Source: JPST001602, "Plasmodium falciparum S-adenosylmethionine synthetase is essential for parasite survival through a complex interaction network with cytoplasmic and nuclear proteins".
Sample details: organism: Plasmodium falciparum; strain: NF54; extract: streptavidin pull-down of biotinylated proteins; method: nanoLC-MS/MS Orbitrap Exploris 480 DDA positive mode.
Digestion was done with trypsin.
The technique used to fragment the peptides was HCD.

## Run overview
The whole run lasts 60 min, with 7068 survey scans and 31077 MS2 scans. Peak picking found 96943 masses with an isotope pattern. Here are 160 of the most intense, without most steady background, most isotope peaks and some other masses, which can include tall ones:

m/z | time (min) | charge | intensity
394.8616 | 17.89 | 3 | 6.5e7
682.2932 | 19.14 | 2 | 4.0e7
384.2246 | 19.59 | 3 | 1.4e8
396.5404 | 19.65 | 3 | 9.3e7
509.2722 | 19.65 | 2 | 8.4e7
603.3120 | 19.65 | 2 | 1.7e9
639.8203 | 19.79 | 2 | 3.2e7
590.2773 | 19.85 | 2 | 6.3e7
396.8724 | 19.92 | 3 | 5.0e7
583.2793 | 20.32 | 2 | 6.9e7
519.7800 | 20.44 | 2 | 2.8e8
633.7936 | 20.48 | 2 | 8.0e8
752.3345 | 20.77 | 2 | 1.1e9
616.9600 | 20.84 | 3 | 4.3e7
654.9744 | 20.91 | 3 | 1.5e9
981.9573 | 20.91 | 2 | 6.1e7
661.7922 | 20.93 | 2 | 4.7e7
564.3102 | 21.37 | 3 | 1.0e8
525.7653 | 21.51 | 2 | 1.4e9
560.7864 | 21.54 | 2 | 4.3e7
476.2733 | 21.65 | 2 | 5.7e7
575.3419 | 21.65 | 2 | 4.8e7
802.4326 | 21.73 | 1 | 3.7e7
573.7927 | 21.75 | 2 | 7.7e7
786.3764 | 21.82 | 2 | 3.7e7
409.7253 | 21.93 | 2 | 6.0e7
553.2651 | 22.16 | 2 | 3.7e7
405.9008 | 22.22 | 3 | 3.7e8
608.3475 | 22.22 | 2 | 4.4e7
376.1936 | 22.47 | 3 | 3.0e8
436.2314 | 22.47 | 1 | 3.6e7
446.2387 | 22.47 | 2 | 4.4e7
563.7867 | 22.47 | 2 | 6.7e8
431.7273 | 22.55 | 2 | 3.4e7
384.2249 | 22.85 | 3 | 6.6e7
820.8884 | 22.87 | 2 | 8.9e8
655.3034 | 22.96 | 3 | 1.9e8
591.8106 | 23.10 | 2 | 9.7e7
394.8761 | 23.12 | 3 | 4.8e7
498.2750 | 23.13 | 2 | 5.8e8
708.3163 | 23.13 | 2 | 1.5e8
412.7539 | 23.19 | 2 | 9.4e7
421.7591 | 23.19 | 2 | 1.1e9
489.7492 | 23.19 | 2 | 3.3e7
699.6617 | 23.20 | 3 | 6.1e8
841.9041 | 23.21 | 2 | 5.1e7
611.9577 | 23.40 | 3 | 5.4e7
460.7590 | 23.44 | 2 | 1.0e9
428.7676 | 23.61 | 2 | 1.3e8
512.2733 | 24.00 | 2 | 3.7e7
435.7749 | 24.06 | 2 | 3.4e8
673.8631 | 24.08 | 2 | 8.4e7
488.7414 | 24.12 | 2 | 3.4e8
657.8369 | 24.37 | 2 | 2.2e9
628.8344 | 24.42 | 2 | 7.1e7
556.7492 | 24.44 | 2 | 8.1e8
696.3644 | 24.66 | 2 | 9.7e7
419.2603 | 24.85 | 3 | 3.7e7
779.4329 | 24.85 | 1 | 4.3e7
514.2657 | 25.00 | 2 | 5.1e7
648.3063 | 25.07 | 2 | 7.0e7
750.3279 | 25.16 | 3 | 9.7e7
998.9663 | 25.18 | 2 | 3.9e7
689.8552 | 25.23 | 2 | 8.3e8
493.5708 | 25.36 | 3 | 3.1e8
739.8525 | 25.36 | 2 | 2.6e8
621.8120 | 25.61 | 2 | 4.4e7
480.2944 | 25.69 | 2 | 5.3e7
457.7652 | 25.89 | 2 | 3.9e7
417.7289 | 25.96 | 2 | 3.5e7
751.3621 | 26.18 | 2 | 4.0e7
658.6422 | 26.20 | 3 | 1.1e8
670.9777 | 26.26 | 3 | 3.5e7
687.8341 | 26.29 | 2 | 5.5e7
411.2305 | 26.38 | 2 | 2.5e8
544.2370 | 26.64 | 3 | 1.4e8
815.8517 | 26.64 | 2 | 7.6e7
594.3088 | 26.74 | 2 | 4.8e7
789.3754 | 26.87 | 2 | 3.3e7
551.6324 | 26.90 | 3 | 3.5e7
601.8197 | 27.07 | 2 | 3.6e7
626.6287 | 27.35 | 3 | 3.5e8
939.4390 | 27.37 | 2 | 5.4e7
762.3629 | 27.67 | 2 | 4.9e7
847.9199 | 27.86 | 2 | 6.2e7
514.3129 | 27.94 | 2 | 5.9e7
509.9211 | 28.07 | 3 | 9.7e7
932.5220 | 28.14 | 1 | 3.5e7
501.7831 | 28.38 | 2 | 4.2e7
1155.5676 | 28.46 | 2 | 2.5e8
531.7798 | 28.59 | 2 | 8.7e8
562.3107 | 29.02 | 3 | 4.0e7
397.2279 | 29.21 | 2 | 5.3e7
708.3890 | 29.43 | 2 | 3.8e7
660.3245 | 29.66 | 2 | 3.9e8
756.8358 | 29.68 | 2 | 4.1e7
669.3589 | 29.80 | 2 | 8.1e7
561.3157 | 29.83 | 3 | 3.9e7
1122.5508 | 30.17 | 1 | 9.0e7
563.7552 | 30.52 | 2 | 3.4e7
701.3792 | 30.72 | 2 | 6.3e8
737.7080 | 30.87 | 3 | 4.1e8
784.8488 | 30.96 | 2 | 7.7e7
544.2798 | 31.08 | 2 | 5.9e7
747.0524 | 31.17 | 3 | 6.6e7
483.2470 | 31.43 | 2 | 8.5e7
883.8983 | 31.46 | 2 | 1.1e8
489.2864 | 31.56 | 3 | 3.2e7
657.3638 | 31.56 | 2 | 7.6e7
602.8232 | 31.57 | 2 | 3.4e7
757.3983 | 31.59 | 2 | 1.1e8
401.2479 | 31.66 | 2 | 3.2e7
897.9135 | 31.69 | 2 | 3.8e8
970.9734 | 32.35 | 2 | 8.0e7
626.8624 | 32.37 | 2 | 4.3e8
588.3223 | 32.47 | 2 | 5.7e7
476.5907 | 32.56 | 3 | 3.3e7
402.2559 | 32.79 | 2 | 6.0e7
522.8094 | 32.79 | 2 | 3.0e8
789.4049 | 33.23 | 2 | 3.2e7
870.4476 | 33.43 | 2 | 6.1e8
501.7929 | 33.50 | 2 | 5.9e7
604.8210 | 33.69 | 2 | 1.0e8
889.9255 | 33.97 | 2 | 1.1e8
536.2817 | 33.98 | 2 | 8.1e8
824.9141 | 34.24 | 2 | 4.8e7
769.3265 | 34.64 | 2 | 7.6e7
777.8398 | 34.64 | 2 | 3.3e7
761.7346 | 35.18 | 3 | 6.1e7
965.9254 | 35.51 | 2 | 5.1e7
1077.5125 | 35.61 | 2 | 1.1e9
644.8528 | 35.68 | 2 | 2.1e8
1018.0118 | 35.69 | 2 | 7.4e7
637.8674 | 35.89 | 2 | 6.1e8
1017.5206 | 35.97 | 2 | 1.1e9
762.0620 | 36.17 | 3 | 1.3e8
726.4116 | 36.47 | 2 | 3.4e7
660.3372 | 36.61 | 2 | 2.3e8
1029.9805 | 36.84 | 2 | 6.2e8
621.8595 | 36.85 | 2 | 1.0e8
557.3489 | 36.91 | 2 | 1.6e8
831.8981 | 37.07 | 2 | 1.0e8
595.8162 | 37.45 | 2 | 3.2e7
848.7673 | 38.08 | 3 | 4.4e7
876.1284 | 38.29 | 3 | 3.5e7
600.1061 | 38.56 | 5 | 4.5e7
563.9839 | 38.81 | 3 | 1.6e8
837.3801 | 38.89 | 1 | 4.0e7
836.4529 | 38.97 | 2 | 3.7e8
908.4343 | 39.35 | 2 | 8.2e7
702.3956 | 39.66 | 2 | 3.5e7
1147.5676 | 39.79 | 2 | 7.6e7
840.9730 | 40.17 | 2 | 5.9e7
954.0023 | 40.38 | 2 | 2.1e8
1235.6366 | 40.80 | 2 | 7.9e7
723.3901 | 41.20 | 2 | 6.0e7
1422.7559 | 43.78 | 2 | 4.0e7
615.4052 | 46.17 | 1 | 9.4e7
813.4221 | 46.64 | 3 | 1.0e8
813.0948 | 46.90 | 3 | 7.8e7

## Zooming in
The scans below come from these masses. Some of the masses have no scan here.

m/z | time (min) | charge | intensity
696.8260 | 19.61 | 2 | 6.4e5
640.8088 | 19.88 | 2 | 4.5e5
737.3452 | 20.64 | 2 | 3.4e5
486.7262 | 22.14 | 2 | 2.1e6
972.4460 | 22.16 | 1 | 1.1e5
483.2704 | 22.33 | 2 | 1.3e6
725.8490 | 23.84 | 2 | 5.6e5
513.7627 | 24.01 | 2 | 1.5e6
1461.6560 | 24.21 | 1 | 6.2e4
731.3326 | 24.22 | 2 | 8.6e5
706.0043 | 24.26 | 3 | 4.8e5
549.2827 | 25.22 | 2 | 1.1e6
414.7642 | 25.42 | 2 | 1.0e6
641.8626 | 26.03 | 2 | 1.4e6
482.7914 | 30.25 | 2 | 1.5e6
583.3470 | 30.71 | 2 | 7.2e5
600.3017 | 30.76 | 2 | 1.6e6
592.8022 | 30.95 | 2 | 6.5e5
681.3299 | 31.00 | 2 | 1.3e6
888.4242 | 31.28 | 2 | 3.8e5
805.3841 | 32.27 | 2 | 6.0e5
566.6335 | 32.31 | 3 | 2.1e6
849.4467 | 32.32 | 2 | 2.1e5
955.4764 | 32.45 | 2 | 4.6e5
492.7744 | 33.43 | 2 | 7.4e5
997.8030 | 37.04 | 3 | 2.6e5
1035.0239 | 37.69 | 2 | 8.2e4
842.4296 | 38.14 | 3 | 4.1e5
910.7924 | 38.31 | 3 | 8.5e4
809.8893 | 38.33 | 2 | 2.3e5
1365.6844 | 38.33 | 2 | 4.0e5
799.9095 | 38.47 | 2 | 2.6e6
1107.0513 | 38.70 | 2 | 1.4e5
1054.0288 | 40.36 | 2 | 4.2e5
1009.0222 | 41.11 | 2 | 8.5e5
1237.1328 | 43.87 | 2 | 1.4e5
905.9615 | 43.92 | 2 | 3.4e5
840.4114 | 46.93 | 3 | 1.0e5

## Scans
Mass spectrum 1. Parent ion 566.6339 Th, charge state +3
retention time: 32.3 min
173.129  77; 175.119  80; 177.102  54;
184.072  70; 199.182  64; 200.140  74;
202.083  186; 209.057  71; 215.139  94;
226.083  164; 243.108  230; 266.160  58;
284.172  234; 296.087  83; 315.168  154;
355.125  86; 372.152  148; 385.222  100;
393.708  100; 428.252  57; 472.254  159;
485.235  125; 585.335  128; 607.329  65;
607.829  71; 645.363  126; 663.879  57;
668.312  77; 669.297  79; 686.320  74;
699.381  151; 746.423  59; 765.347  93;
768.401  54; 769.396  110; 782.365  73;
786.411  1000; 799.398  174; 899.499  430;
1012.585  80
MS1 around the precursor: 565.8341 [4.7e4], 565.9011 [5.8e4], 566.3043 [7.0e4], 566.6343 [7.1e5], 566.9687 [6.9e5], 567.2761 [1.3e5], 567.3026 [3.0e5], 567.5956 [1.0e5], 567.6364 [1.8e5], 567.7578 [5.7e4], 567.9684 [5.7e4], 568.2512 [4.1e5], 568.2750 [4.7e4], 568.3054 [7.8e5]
Ion assignments: y2 284.172 | y3 385.222 | y4 472.254 | y5 585.335 | y6 699.381 | y7 786.411 | y7^2+ 393.708 | y8 899.499 | y9 1012.585 | y11^2+ 607.329 | y12^2+ 663.879 | b2 243.108 | b3 372.152 | b4 485.235 | b6 686.320 | b7 799.398 | y2-18 266.160 | y7-18 768.401 | y7-17 769.396 | b2-17 226.083 | b3-17 355.125 | b6-18 668.312 | b7-17 782.365 | SN-18 internal 184.072 | SN internal 202.083 | LSN internal 315.168 | LSNI internal 428.252 | y11^2+ 13C 607.829
Peptide matches: {"NQELSNIISNLSTHK": 0.99}

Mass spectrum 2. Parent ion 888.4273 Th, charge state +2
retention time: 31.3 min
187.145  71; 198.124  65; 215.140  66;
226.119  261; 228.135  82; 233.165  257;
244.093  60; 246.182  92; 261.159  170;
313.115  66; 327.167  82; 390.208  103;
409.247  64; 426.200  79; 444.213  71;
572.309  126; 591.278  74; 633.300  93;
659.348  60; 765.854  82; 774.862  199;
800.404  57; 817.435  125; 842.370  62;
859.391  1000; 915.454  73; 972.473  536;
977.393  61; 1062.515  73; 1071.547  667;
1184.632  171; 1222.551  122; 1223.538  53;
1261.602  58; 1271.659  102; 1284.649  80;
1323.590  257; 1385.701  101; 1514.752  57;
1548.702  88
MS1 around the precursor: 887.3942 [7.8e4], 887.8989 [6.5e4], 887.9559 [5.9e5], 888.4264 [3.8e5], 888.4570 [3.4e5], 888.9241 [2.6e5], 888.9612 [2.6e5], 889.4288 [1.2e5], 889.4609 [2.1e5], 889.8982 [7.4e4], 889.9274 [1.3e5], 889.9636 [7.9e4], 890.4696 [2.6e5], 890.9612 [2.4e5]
Ion assignments: y2 246.182 | y3 409.247 | y4 572.309 | y7 915.454 | y8 1062.515 | y9 1222.551 | y10 1323.590 | y12 1548.702 | y12^2+ 774.862 | b2 228.135 | y12-18^2+ 765.854 | PQT internal 327.167 | VYY internal 426.200
Peptide matches: {"LNPQTC[Carbamidomethyl]FDEVYYVK": 0.90}

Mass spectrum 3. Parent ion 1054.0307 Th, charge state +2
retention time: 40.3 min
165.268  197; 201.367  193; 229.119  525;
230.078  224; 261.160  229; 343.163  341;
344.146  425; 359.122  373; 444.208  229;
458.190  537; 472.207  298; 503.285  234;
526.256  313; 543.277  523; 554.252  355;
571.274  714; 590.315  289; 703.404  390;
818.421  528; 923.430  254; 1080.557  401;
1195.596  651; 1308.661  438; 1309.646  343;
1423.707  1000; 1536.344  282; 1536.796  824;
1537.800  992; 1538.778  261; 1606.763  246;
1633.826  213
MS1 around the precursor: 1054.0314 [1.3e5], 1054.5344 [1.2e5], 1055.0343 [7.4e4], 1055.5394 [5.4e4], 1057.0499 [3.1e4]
Ion assignments: y4 503.285 | y5 590.315 | y6 703.404 | y7 818.421 | y9 1080.557 | y10 1195.596 | y11 1308.661 | y12 1423.707 | y13 1536.796 | b2 229.119 | b3 344.146 | b4 458.190 | b5 571.274 | b5-17 554.252 | a5 543.277 | DN internal 230.078 | DNI internal 343.163 | EDN internal 359.122 | SNLE internal 444.208 | EDNI internal 472.207 | y13 13C 1537.800
Peptide matches: {"VEDNIIDLDYVDLSNLEK": 0.99}

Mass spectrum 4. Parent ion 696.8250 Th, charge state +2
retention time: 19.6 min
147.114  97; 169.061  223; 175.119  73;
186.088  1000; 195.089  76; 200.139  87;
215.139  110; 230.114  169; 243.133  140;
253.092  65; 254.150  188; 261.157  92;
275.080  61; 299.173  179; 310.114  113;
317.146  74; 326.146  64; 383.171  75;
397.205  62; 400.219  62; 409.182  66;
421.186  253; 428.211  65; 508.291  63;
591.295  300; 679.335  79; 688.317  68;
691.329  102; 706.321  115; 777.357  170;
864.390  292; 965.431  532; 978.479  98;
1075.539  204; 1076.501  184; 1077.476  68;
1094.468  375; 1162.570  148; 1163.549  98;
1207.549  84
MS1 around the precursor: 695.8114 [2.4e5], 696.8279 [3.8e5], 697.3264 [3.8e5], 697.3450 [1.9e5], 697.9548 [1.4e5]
Ion assignments: y1 147.114 | y2 261.157 | y3 421.186 | y5 591.295 | y6 706.321 | y7 777.357 | y8 864.390 | y9 965.431 | y10 1094.468 | y11 1207.549 | b2 186.088 | b3 299.173 | b4 428.211 | b2-17 169.061 | a4 400.219 | p-17^2+ 688.317 | IE-28 internal 215.139 | IE internal 243.133 | C[Carbamidomethyl]N internal 275.080
Peptide matches: {"ANIETSADGLC[Carbamidomethyl]NK": 0.99}

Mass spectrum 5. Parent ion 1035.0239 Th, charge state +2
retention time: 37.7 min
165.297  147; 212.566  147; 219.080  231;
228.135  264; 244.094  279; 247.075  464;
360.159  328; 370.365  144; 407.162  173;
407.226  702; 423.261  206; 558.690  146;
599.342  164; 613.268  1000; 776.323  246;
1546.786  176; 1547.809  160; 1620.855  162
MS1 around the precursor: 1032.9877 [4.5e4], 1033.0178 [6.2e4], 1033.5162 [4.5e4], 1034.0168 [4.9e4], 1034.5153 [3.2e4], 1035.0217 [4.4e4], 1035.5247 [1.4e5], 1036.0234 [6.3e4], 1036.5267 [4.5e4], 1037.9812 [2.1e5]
Ion assignments: y3 407.226 | y13 1546.786 | b2 247.075 | b3 360.159 | a2 219.080
Peptide matches: {"DMIYTNDVEIIQNIPYK": 0.90}

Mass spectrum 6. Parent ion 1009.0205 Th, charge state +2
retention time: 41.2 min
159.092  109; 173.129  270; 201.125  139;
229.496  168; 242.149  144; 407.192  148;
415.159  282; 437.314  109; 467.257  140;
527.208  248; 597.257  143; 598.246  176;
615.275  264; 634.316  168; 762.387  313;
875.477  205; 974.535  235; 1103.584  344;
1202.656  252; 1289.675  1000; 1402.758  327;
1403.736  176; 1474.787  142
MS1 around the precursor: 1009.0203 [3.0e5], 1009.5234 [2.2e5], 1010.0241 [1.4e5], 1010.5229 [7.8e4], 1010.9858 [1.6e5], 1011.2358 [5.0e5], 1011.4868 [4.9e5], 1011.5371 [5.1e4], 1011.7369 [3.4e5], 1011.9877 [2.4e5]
Ion assignments: y3 407.192 | y5 634.316 | y6 762.387 | y7 875.477 | y8 974.535 | y9 1103.584 | y10 1202.656 | y11 1289.675 | y12 1402.758 | b2 201.125 | b6 615.275 | b5-17 527.208 | b6-18 597.257 | b6-17 598.246 | a2 173.129 | IQ internal 242.149 | NDNA internal 415.159
Peptide matches: {"SINDNAISVEVIQNIMEK": 0.99}

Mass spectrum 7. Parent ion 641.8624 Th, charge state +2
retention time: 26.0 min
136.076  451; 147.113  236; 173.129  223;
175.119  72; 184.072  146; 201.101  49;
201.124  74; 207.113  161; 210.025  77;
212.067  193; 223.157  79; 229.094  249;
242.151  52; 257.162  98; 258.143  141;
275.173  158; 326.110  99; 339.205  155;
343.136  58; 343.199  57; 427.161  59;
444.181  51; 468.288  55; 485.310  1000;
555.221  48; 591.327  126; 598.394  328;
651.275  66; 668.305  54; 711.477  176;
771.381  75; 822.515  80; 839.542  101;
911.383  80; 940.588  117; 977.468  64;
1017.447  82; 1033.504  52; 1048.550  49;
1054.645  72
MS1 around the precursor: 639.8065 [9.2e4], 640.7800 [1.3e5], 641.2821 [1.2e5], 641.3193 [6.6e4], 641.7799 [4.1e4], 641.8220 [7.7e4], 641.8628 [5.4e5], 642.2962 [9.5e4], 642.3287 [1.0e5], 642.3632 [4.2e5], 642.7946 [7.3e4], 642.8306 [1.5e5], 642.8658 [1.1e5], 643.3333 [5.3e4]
Ion assignments: y1 147.113 | y2 275.173 | y4 485.310 | y5 598.394 | y6 711.477 | y7 839.542 | y8 940.588 | y9 1054.645 | b2 229.094 | b3 343.136 | b4 444.181 | y2-18 257.162 | y2-17 258.143 | y4-17 468.288 | y7-17 822.515 | b2-17 212.067 | b3-17 326.110 | b4-17 427.161 | b5-17 555.221 | b6-17 668.305 | a2 201.101 | QI internal 242.151 | PLQ internal 339.205 | TQI internal 343.199
Peptide matches: {"NNNTQILPLQK": 0.99}

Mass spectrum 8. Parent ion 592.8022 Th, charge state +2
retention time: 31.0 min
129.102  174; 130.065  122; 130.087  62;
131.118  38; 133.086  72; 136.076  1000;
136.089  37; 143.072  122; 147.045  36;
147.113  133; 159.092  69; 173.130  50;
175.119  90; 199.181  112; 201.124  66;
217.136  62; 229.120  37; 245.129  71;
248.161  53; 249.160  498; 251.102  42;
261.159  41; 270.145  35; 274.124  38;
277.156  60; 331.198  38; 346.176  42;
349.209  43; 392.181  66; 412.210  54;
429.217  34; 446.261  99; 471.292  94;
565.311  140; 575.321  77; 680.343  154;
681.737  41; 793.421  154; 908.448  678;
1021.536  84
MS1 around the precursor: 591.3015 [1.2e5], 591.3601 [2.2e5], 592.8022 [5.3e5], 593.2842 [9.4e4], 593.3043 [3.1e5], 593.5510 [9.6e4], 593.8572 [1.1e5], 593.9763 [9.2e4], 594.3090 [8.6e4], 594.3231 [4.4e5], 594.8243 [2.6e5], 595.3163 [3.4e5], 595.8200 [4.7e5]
Ion assignments: y1 175.119 | y4 565.311 | y5 680.343 | y6 793.421 | y7 908.448 | y8 1021.536 | b2 277.156 | b3 392.181 | a2 249.160 | ID-28 internal 201.124 | ID internal 229.120 | imm(Y) 136.076
Peptide matches: {"YIDIDNLYR": 0.99}

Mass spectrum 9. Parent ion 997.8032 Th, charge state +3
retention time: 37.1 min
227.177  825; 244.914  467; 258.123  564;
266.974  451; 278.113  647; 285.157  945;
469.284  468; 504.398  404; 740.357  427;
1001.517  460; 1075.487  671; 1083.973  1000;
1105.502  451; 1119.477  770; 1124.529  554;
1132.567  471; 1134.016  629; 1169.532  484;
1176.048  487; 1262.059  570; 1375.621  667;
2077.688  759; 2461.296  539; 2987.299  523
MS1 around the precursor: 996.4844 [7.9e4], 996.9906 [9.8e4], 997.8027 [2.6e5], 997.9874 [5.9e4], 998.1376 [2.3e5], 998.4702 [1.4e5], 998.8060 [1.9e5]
Ion assignments: none
Peptide matches: unidentified

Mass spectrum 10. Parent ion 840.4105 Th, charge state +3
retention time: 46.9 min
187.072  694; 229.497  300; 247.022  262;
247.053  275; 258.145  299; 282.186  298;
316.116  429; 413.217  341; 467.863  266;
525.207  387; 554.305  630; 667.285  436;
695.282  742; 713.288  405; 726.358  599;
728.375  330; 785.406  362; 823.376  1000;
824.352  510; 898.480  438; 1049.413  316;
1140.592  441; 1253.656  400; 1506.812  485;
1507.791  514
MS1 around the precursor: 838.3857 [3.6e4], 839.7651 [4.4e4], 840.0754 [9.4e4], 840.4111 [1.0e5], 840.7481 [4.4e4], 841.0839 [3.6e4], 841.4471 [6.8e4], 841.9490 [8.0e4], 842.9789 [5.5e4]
Ion assignments: none
Peptide matches: unknown

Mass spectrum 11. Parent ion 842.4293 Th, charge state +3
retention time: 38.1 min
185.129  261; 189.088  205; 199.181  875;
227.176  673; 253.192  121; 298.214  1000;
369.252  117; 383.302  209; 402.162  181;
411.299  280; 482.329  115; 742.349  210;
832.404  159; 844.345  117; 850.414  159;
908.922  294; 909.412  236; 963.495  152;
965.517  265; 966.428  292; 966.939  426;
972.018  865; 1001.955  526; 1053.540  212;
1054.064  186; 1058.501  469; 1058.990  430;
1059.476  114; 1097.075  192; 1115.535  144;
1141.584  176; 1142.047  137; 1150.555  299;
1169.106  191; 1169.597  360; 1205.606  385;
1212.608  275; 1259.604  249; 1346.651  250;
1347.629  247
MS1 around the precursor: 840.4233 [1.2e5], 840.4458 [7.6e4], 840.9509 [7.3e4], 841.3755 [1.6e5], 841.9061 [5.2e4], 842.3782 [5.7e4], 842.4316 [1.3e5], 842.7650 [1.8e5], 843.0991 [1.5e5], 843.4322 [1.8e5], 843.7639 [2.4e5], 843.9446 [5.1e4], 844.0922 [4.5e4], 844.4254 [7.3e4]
Ion assignments: y8 850.414 | y9 963.495 | y12 1259.604 | y13 1346.651 | y14^2+ 742.349 | y17^2+ 908.922 | b2 227.176 | b3 298.214 | b4 411.299 | y8-18 832.404 | a2 199.181 | a4 383.302 | ALLA internal 369.252
Peptide matches: {"LIALLANGEFHSGE[Dehydrated]QLGETLGMSR": 0.35}

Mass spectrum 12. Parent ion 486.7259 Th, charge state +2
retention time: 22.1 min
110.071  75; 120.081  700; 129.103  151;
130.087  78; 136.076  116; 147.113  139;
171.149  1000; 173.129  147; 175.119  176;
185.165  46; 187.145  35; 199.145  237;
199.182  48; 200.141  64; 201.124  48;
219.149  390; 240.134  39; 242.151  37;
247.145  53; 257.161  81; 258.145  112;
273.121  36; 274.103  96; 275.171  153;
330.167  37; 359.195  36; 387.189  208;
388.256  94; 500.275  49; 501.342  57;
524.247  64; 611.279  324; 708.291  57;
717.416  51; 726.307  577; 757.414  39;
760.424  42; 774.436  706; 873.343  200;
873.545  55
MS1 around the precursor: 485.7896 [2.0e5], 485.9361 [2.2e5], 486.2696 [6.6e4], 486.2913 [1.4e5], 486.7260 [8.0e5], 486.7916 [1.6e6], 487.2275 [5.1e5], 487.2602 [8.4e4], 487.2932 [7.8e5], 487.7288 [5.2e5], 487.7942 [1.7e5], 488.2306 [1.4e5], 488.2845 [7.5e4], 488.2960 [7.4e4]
Ion assignments: y1 175.119 | y4 524.247 | y5 611.279 | y6 726.307 | b2 247.145 | y2-17 273.121 | y6-18 708.291 | a2 219.149 | imm(F) 120.081
Peptide matches: {"VFDSSFDR": 0.99}
Likely co-fragmented peptide: VVGSELIQK, 2+, precursor 486.79. Ions: y1 147.113 | b2 199.145 | y2 275.171 | y3 388.256 | y4 501.342 | y6 717.416 | y7 774.436

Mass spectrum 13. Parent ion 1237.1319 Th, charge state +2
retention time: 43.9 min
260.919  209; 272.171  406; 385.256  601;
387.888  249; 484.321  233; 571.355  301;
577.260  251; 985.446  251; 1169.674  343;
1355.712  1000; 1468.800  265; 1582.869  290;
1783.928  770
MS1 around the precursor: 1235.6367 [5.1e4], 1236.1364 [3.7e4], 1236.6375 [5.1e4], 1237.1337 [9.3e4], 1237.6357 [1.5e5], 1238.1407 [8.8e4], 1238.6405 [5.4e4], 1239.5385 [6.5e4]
Ion assignments: y2 272.171 | y3 385.256 | y4 484.321 | y5 571.355 | y12 1355.712 | y13 1468.800 | y16 1783.928 | b5 577.260
Peptide matches: {"SINDFISNNLGEDQEILSVIPR": 0.90}

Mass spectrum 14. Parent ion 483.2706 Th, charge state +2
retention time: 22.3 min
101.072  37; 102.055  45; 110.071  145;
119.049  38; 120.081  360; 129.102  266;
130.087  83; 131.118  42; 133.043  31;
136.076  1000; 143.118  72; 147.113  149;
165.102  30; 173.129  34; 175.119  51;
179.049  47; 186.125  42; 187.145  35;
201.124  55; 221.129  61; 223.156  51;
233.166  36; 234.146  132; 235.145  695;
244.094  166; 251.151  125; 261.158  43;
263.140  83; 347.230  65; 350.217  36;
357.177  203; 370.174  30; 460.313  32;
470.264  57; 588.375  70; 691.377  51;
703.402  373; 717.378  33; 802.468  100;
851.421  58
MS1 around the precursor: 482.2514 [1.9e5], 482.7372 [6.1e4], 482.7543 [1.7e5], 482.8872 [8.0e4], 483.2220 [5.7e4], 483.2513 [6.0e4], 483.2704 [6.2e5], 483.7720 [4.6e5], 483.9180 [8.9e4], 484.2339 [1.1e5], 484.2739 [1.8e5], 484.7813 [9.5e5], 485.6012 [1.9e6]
Ion assignments: y1 147.113 | y2 234.146 | y3 347.230 | y4 460.313 | y6 588.375 | y7 703.402 | y8 802.468 | b2 263.140 | y1-18 129.102 | y1-17 130.087 | a2 235.145 | IS-28 internal 173.129 | IS internal 201.124 | DGA internal 244.094 | DGAL internal 357.177 | imm(Y) 136.076
Peptide matches: {"YVDGALISK": 0.99}

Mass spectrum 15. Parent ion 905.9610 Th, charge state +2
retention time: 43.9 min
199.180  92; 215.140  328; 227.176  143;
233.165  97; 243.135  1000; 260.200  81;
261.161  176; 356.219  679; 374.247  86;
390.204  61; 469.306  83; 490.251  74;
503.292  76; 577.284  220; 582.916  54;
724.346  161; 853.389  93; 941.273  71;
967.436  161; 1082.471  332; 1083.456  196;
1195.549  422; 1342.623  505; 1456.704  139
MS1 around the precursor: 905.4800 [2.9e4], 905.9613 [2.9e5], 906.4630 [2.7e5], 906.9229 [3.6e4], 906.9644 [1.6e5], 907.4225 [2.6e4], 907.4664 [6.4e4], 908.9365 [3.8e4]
Ion assignments: y2 260.200 | y4 490.251 | y5 577.284 | y6 724.346 | y7 853.389 | y8 967.436 | y9 1082.471 | y10 1195.549 | y11 1342.623 | b2 243.135 | b3 356.219 | b4 469.306 | a2 215.140 | LL-28 internal 199.180 | LL internal 227.176 | LF-28 internal 233.165 | LF internal 261.161 | LLF internal 374.247
Peptide matches: {"LELLFLDNEFSDDIK": 0.99}

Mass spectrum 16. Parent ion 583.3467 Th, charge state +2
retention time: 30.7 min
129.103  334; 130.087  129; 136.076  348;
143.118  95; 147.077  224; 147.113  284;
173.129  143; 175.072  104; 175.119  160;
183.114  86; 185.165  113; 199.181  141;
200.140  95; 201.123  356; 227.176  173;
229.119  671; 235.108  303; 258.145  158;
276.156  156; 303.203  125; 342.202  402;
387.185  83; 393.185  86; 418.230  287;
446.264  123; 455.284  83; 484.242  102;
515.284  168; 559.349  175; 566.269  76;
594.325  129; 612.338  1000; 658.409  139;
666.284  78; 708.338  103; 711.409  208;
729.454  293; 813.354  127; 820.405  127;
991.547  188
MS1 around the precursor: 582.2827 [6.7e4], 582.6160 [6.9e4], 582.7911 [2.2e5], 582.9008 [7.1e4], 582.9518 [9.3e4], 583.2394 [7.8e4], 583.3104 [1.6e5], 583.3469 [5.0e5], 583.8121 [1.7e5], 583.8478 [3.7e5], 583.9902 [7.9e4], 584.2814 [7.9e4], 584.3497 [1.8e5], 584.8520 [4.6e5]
Ion assignments: y1 147.113 | y3 303.203 | y4 418.230 | y5 515.284 | y5^2+ 258.145 | y6 612.338 | y7 711.409 | b2 229.119 | b3 342.202 | b4 455.284 | y1-18 129.103 | y1-17 130.087 | a2 201.123 | LL-28 internal 199.181 | LL internal 227.176
Peptide matches: {"VELLVPPN[Deamidated]GVK": 0.98}

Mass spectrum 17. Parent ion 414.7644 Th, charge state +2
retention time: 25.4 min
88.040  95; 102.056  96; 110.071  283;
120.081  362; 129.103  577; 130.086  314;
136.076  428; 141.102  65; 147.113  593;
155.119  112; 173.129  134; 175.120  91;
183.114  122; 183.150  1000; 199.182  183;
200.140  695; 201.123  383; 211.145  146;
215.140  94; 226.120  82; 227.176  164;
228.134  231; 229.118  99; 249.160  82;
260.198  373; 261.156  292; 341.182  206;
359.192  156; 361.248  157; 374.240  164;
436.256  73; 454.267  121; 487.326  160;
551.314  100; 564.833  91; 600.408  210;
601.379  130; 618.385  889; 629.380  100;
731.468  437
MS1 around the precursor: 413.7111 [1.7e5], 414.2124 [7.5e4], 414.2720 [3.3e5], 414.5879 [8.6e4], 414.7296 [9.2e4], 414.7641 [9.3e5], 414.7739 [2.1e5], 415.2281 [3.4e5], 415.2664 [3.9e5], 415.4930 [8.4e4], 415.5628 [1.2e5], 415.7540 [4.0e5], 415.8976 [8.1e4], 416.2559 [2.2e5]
Ion assignments: none
Peptide matches: no confident match

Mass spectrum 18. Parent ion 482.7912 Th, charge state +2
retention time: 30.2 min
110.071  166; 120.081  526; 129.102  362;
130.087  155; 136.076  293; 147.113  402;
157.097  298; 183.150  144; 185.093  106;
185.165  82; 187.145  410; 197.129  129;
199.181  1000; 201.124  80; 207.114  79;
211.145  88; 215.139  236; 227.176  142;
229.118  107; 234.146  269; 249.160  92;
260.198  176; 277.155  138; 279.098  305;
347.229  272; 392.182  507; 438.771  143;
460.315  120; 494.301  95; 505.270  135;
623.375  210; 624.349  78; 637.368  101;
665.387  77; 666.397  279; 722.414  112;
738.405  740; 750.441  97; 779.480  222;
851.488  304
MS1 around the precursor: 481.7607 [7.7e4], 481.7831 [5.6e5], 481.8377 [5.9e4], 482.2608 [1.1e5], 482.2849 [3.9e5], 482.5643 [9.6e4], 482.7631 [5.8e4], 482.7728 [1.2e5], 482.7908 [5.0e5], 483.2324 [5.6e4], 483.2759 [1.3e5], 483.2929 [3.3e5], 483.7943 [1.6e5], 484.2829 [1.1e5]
Ion assignments: y1 147.113 | y2 234.146 | y3 347.229 | y4 460.315 | y5 623.375 | y6 738.405 | y7 851.488 | b2 227.176 | b4 505.270 | y1-18 129.102 | y1-17 130.087 | a2 199.181 | LS internal 201.124 | ID internal 229.118 | YL-28 internal 249.160 | YL internal 277.155 | DY internal 279.098 | IDY internal 392.182 | imm(Y) 136.076
Peptide matches: {"IIDYLLSK": 0.99}

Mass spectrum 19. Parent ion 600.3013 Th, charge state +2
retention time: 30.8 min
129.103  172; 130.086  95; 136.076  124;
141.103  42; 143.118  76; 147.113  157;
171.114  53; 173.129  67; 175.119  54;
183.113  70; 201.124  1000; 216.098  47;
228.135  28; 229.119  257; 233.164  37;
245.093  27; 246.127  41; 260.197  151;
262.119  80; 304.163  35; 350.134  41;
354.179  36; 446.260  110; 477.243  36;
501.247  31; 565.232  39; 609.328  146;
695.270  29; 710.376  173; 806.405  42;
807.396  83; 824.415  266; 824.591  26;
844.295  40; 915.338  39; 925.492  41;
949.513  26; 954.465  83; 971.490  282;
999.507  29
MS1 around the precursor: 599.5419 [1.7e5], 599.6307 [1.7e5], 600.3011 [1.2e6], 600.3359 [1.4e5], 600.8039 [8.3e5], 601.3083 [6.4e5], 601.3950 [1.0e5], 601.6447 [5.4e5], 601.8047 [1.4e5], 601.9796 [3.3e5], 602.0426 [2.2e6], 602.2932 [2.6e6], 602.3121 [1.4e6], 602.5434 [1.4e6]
Ion assignments: y1 147.113 | y2 260.197 | y4 446.260 | y5 609.328 | y6 710.376 | y7 824.415 | y8 971.490 | b2 229.119 | y1-18 129.103 | y1-17 130.086 | y7-18 806.405 | y7-17 807.396 | y8-17 954.465 | y8-18^2+ 477.243 | a2 201.124 | NT internal 216.098 | FN internal 262.119 | YGE internal 350.134 | imm(Y) 136.076
Peptide matches: {"DLFNTYGEIK": 0.99}

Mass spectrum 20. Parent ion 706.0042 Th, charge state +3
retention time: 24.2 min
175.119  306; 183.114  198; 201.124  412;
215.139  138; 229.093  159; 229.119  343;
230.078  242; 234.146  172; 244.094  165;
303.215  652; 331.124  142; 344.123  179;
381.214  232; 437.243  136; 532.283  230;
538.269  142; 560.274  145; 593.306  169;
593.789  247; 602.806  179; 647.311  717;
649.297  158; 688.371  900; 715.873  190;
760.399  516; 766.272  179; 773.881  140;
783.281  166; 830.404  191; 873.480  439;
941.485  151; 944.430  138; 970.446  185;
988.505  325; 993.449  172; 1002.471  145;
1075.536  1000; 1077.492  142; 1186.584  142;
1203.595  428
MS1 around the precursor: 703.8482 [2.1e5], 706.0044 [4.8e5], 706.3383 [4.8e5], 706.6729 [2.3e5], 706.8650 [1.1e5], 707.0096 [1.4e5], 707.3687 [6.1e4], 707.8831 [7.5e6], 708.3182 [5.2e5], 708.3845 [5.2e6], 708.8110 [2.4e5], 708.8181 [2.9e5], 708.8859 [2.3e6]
Ion assignments: y1 175.119 | y2 303.215 | y4 532.283 | y5 647.311 | y6 760.399 | y7 873.480 | y7^2+ 437.243 | y8 988.505 | y9 1075.536 | y9^2+ 538.269 | y10 1203.595 | y12^2+ 715.873 | y14^2+ 830.404 | b2 229.119 | y10-17 1186.584 | y10-17^2+ 593.789 | y17-17^2+ 993.449 | b7-17 783.281 | a2 201.124 | NN internal 229.093 | DN internal 230.078 | QSD internal 331.124 | DNN internal 344.123
Peptide matches: {"LDNNNDNIQSDLLDNDKR": 0.99}

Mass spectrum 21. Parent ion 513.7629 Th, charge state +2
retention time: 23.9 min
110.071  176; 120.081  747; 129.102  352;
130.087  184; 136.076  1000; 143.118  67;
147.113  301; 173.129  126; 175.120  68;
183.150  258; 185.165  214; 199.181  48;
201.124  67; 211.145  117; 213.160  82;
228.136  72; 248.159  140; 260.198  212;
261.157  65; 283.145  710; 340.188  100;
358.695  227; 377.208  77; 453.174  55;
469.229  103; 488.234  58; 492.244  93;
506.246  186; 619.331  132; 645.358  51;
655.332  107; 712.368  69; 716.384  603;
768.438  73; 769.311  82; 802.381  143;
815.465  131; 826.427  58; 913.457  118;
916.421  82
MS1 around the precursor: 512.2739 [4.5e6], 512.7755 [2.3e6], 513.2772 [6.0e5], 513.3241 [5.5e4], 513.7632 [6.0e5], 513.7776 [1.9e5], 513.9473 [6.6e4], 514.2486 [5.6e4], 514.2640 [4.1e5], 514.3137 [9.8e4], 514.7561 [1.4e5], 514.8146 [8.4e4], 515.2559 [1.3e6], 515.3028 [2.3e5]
Ion assignments: y1 147.113 | y2 248.159 | y4 506.246 | y5 619.331 | y6 716.384 | y6^2+ 358.695 | y1-18 129.102 | y1-17 130.087 | y4-18 488.234 | a2 283.145 | PI-28 internal 183.150 | PI internal 211.145 | PIE internal 340.188 | PIEE internal 469.229 | imm(F) 120.081 | imm(Y) 136.076
Peptide matches: {"FYPIEETK": 0.99}

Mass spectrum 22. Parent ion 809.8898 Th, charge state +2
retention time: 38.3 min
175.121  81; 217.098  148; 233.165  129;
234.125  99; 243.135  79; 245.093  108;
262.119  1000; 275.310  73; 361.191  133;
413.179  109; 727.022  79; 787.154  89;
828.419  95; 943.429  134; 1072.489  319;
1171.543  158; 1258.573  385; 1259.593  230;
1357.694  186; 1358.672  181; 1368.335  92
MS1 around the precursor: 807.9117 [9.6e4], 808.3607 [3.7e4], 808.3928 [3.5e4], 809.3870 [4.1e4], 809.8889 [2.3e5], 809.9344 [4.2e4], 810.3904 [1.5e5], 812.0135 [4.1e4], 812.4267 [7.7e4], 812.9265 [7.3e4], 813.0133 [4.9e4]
Ion assignments: y6 828.419 | y7 943.429 | y8 1072.489 | y9 1171.543 | y10 1258.573 | b2 262.119 | b3 361.191 | b2-17 245.093 | a2 234.125 | EL internal 243.135
Peptide matches: {"FNVSVEDFYEELK": 0.99}

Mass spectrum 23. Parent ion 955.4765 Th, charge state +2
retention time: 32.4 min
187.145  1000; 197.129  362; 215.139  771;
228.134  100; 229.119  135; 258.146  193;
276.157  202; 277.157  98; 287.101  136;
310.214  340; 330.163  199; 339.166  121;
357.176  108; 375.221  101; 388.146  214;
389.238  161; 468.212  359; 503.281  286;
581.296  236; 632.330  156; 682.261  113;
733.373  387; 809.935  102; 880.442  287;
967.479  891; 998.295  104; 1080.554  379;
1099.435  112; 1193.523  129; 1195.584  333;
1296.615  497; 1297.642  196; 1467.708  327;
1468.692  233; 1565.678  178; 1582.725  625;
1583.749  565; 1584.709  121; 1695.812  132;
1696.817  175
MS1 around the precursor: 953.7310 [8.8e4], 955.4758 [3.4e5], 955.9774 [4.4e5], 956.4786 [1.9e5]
Ion assignments: y2 276.157 | y3 389.238 | y4 503.281 | y5 632.330 | y6 733.373 | y7 880.442 | y8 967.479 | y9 1080.554 | y10 1195.584 | y11 1296.615 | y13 1467.708 | y14 1582.725 | y15 1695.812 | b2 215.139 | y2-18 258.146 | y14-17 1565.678 | b2-18 197.129 | b3-18 310.214 | a2 187.145 | NI internal 228.134 | ID internal 229.119 | DGN internal 287.101 | ENI-18 internal 339.166 | ENI internal 357.176 | DGNT internal 388.146 | y15 13C 1696.817
Peptide matches: {"ITIDGNTDLSFTENIEK": 0.99}

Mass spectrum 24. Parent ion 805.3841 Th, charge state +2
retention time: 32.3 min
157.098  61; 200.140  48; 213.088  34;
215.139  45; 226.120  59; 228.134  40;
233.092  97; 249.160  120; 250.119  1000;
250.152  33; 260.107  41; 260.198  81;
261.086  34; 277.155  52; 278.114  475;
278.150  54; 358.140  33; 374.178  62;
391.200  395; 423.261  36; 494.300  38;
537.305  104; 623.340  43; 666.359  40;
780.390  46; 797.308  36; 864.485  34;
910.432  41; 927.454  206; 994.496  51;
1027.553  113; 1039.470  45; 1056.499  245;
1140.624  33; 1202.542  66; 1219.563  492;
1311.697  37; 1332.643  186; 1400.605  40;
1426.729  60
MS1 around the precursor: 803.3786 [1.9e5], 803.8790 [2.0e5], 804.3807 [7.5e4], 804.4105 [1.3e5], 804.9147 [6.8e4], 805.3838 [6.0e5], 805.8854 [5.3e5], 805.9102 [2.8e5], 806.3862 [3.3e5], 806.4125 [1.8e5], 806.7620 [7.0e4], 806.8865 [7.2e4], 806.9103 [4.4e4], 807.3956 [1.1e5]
Ion assignments: y2 260.198 | y3 423.261 | y4 537.305 | y6 780.390 | y7 927.454 | y8 1056.499 | y9 1219.563 | y10 1332.643 | b2 278.114 | b3 391.200 | y7-17 910.432 | y8-17 1039.470 | y9-17 1202.542 | b2-18 260.107 | b2-17 261.086 | a2 250.119 | YI-28 internal 249.160 | YI internal 277.155
Peptide matches: {"NYIYEFNENYLK": 0.99}

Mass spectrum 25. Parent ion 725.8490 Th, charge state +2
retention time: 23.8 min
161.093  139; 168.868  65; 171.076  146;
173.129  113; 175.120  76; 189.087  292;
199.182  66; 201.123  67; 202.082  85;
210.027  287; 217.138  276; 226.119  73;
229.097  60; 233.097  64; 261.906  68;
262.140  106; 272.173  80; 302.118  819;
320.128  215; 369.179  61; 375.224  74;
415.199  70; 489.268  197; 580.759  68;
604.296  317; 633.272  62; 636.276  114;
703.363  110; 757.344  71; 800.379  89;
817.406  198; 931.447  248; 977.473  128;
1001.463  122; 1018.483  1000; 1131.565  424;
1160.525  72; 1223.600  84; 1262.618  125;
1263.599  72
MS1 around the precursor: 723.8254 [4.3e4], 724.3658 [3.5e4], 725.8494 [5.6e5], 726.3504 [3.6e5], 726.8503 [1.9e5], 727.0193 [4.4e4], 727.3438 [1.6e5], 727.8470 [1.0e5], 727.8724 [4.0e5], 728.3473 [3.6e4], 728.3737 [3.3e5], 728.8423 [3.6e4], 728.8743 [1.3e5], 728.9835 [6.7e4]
Ion assignments: y2 262.140 | y3 375.224 | y4 489.268 | y5 604.296 | y6 703.363 | y7 817.406 | y8 931.447 | y9 1018.483 | y10 1131.565 | b2 189.087 | b3 320.128 | y7-17 800.379 | y9-17 1001.463 | b2-18 171.076 | b3-18 302.118 | b4-18 415.199 | a2 161.093 | LS-28 internal 173.129 | LS internal 201.123 | SN internal 202.082 | TM internal 233.097
Peptide matches: {"STMLSNNVDNLDK": 0.99}

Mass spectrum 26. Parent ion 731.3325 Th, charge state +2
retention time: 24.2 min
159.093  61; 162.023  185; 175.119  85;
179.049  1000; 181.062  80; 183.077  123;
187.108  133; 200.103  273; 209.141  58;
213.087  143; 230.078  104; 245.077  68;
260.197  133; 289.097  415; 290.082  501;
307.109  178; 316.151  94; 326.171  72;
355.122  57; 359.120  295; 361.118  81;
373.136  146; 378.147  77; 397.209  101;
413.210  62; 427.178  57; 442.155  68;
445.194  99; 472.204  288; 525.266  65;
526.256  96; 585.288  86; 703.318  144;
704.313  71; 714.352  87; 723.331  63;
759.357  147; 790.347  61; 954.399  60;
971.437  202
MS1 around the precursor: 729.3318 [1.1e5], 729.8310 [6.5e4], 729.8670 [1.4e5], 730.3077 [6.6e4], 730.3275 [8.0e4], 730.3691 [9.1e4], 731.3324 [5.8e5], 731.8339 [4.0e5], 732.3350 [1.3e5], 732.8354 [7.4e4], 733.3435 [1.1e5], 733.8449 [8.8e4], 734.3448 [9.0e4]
Ion assignments: y1 179.049 | y2 307.109 | y3 378.147 | y6 703.318 | y7 790.347 | b2 187.108 | b7 759.357 | b9 971.437 | y2-18 289.097 | y2-17 290.082 | y3-17 361.118 | b4-18 397.209 | b5-18 526.256 | b9-17 954.399 | AQ internal 200.103 | PD internal 213.087 | DE internal 245.077 | SID internal 316.151 | PDI internal 326.171 | DEQ internal 373.136 | SIDE internal 445.194
Peptide matches: {"VSIDEQSPDIAQC[Carbamidomethyl]": 0.99}

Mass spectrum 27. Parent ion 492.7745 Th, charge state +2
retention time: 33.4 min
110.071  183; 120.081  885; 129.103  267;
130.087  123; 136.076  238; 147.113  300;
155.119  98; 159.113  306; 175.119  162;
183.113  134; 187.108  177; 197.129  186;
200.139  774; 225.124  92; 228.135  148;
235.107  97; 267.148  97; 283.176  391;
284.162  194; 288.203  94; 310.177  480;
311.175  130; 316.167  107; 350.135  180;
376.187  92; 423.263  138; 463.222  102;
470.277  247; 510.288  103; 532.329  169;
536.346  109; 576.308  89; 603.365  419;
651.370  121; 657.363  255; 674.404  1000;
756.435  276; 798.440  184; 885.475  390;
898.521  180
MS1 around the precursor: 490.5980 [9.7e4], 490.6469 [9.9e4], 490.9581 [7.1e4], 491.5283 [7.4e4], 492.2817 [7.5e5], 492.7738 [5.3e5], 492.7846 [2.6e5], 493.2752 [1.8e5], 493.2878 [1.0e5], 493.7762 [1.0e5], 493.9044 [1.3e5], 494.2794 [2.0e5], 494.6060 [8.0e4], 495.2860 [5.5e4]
Ion assignments: y1 147.113 | y2 310.177 | y3 423.263 | y4 536.346 | y5 651.370 | y6 798.440 | y7 885.475 | b2 187.108 | y1-18 129.103 | y1-17 130.087 | b3-18 316.167 | b6-18 657.363 | a2 159.113 | SFD internal 350.135 | FDL internal 376.187 | SFDL internal 463.222 | imm(F) 120.081 | imm(Y) 136.076
Peptide matches: {"VSFDLLYK": 0.99}

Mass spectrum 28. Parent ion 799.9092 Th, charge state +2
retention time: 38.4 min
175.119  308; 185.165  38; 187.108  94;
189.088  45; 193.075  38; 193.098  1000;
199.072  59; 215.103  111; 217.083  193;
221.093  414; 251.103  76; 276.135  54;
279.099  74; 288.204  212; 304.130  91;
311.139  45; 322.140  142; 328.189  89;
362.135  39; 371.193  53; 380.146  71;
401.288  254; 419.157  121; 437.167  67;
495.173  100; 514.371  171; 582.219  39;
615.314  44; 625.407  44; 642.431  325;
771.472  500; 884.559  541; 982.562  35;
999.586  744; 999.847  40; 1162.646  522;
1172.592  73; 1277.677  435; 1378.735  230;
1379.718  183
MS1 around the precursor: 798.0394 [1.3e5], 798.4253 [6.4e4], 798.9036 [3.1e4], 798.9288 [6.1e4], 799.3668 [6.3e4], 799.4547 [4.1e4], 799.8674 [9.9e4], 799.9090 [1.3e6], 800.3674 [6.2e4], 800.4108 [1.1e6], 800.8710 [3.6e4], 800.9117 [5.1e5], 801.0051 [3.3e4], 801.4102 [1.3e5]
Ion assignments: y1 175.119 | y2 288.204 | y3 401.288 | y4 514.371 | y5 642.431 | y6 771.472 | y7 884.559 | y8 999.586 | y9 1162.646 | y10 1277.677 | y11 1378.735 | b2 221.093 | b3 322.140 | b4 437.167 | y5-17 625.407 | y8-17 982.562 | b3-18 304.130 | b4-18 419.157 | b5-18 582.219 | a2 193.098 | TD-28 internal 189.088 | TD-18 internal 199.072 | TD internal 217.083 | DY-28 internal 251.103 | DY internal 279.099 | YTD-18 internal 362.135 | LEQ internal 371.193 | YTD internal 380.146 | TDYD internal 495.173
Peptide matches: {"GYTDYDLEQIILR": 0.99}

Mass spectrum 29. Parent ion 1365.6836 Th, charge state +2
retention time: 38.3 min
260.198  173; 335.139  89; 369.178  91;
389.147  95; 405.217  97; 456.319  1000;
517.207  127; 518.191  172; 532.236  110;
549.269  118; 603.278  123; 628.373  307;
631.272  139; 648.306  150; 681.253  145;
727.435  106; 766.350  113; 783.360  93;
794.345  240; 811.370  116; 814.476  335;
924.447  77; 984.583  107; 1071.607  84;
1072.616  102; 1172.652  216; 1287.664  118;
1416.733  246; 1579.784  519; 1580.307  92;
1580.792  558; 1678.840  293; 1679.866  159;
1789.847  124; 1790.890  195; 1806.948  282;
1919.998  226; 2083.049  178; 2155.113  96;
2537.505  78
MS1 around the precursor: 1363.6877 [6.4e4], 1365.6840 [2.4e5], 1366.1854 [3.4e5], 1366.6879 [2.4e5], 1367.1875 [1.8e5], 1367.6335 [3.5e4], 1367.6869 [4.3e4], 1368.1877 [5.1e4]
Ion assignments: y2 260.198 | y4 456.319 | y6 628.373 | y7 727.435 | y8 814.476 | y10 984.583 | y11 1071.607 | y12 1172.652 | y13 1287.664 | y14 1416.733 | y15 1579.784 | y16 1678.840 | y17 1806.948 | y18 1919.998 | y19 2083.049 | b6 648.306 | b7 811.370 | b8 924.447 | b6-17 631.272 | b7-17 794.345 | GNY internal 335.139 | VGDP internal 369.178 | YIQ internal 405.217 | y11 13C 1072.616 | y15 13C 1580.792
Peptide matches: {"LEGNYAYIQVYEDTSGLSVGDPVIK": 0.99}

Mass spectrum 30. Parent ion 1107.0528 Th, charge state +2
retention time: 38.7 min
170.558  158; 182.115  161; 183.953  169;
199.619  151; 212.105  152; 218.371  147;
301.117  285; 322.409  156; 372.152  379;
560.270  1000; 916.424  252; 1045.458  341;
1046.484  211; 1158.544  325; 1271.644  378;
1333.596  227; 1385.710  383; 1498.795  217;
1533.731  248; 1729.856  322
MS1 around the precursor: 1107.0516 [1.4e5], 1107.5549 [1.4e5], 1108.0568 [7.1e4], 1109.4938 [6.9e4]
Ion assignments: y5 560.270 | y8 916.424 | y9 1045.458 | y10 1158.544 | y11 1271.644 | b3 301.117 | b4 372.152
Peptide matches: {"GENAIC[Carbamidomethyl]AILLLENNQPSNDK": 0.90}

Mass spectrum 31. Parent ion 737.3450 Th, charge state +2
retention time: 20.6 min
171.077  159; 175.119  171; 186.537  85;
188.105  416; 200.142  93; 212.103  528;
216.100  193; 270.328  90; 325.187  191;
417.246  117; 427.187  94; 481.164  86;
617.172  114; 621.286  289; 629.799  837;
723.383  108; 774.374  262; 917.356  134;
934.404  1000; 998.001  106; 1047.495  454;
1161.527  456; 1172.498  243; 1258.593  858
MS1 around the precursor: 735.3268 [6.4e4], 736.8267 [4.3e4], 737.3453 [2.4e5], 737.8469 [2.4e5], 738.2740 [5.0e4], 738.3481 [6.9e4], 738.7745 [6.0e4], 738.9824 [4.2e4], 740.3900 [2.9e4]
Ion assignments: y1 175.119 | y3 417.246 | y6 774.374 | y7 934.404 | y8 1047.495 | y9 1161.527 | y10 1258.593 | y10^2+ 629.799 | b2 216.100 | b4 427.187 | y10-17^2+ 621.286 | a2 188.105 | PN internal 212.103 | PNI internal 325.187
Peptide matches: {"NTPNIC[Carbamidomethyl]NNELER": 0.99}

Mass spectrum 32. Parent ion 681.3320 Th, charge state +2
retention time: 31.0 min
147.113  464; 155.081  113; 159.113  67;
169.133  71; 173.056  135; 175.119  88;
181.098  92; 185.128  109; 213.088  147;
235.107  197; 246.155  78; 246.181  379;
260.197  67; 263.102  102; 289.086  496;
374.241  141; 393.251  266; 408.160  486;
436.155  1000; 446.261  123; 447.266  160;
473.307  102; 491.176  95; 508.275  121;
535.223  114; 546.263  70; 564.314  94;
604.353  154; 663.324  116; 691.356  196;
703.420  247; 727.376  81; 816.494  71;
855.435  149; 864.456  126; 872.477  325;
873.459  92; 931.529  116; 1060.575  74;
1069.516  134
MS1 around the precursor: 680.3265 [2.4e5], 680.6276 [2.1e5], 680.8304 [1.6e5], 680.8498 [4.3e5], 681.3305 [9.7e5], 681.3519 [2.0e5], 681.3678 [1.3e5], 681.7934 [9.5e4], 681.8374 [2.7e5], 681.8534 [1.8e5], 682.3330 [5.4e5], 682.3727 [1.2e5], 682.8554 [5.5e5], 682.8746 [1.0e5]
Ion assignments: y1 147.113 | y2 260.197 | y3 374.241 | y4 473.307 | y5 604.353 | y6 703.420 | y7 816.494 | y8 931.529 | y9 1060.575 | b2 173.056
Peptide matches: {"GDEEDIVMVNLK": 0.90}

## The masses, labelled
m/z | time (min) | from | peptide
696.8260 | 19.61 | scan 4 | ANIETSADGLC[Carbamidomethyl]NK
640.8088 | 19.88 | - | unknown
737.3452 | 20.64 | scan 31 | NTPNIC[Carbamidomethyl]NNELER
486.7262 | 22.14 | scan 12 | VFDSSFDR
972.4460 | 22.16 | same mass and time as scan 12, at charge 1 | VFDSSFDR
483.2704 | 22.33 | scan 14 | YVDGALISK
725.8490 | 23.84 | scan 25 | STMLSNNVDNLDK
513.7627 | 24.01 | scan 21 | FYPIEETK
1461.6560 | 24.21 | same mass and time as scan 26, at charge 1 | VSIDEQSPDIAQC[Carbamidomethyl]
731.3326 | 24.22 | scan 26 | VSIDEQSPDIAQC[Carbamidomethyl]
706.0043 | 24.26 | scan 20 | LDNNNDNIQSDLLDNDKR
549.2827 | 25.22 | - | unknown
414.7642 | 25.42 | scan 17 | unknown
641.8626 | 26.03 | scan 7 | NNNTQILPLQK
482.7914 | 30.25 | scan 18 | IIDYLLSK
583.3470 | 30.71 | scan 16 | VELLVPPN[Deamidated]GVK
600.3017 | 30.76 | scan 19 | DLFNTYGEIK
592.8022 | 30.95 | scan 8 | YIDIDNLYR
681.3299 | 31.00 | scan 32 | GDEEDIVMVNLK
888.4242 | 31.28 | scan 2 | LNPQTC[Carbamidomethyl]FDEVYYVK
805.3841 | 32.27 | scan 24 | NYIYEFNENYLK
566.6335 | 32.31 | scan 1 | NQELSNIISNLSTHK
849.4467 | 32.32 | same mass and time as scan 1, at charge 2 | NQELSNIISNLSTHK
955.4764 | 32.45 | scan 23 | ITIDGNTDLSFTENIEK
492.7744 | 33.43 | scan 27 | VSFDLLYK
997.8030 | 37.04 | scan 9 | unknown
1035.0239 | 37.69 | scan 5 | DMIYTNDVEIIQNIPYK
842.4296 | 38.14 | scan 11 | LIALLANGEFHSGE[Dehydrated]QLGETLGMSR (only a guess)
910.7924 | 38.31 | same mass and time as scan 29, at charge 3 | LEGNYAYIQVYEDTSGLSVGDPVIK
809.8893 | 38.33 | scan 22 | FNVSVEDFYEELK
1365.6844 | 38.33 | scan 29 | LEGNYAYIQVYEDTSGLSVGDPVIK
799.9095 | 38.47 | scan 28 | GYTDYDLEQIILR
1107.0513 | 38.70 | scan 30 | GENAIC[Carbamidomethyl]AILLLENNQPSNDK
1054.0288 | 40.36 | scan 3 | VEDNIIDLDYVDLSNLEK
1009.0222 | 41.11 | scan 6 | SINDNAISVEVIQNIMEK
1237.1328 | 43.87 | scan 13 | SINDFISNNLGEDQEILSVIPR
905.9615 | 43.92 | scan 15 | LELLFLDNEFSDDIK
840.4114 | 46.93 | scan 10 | unknown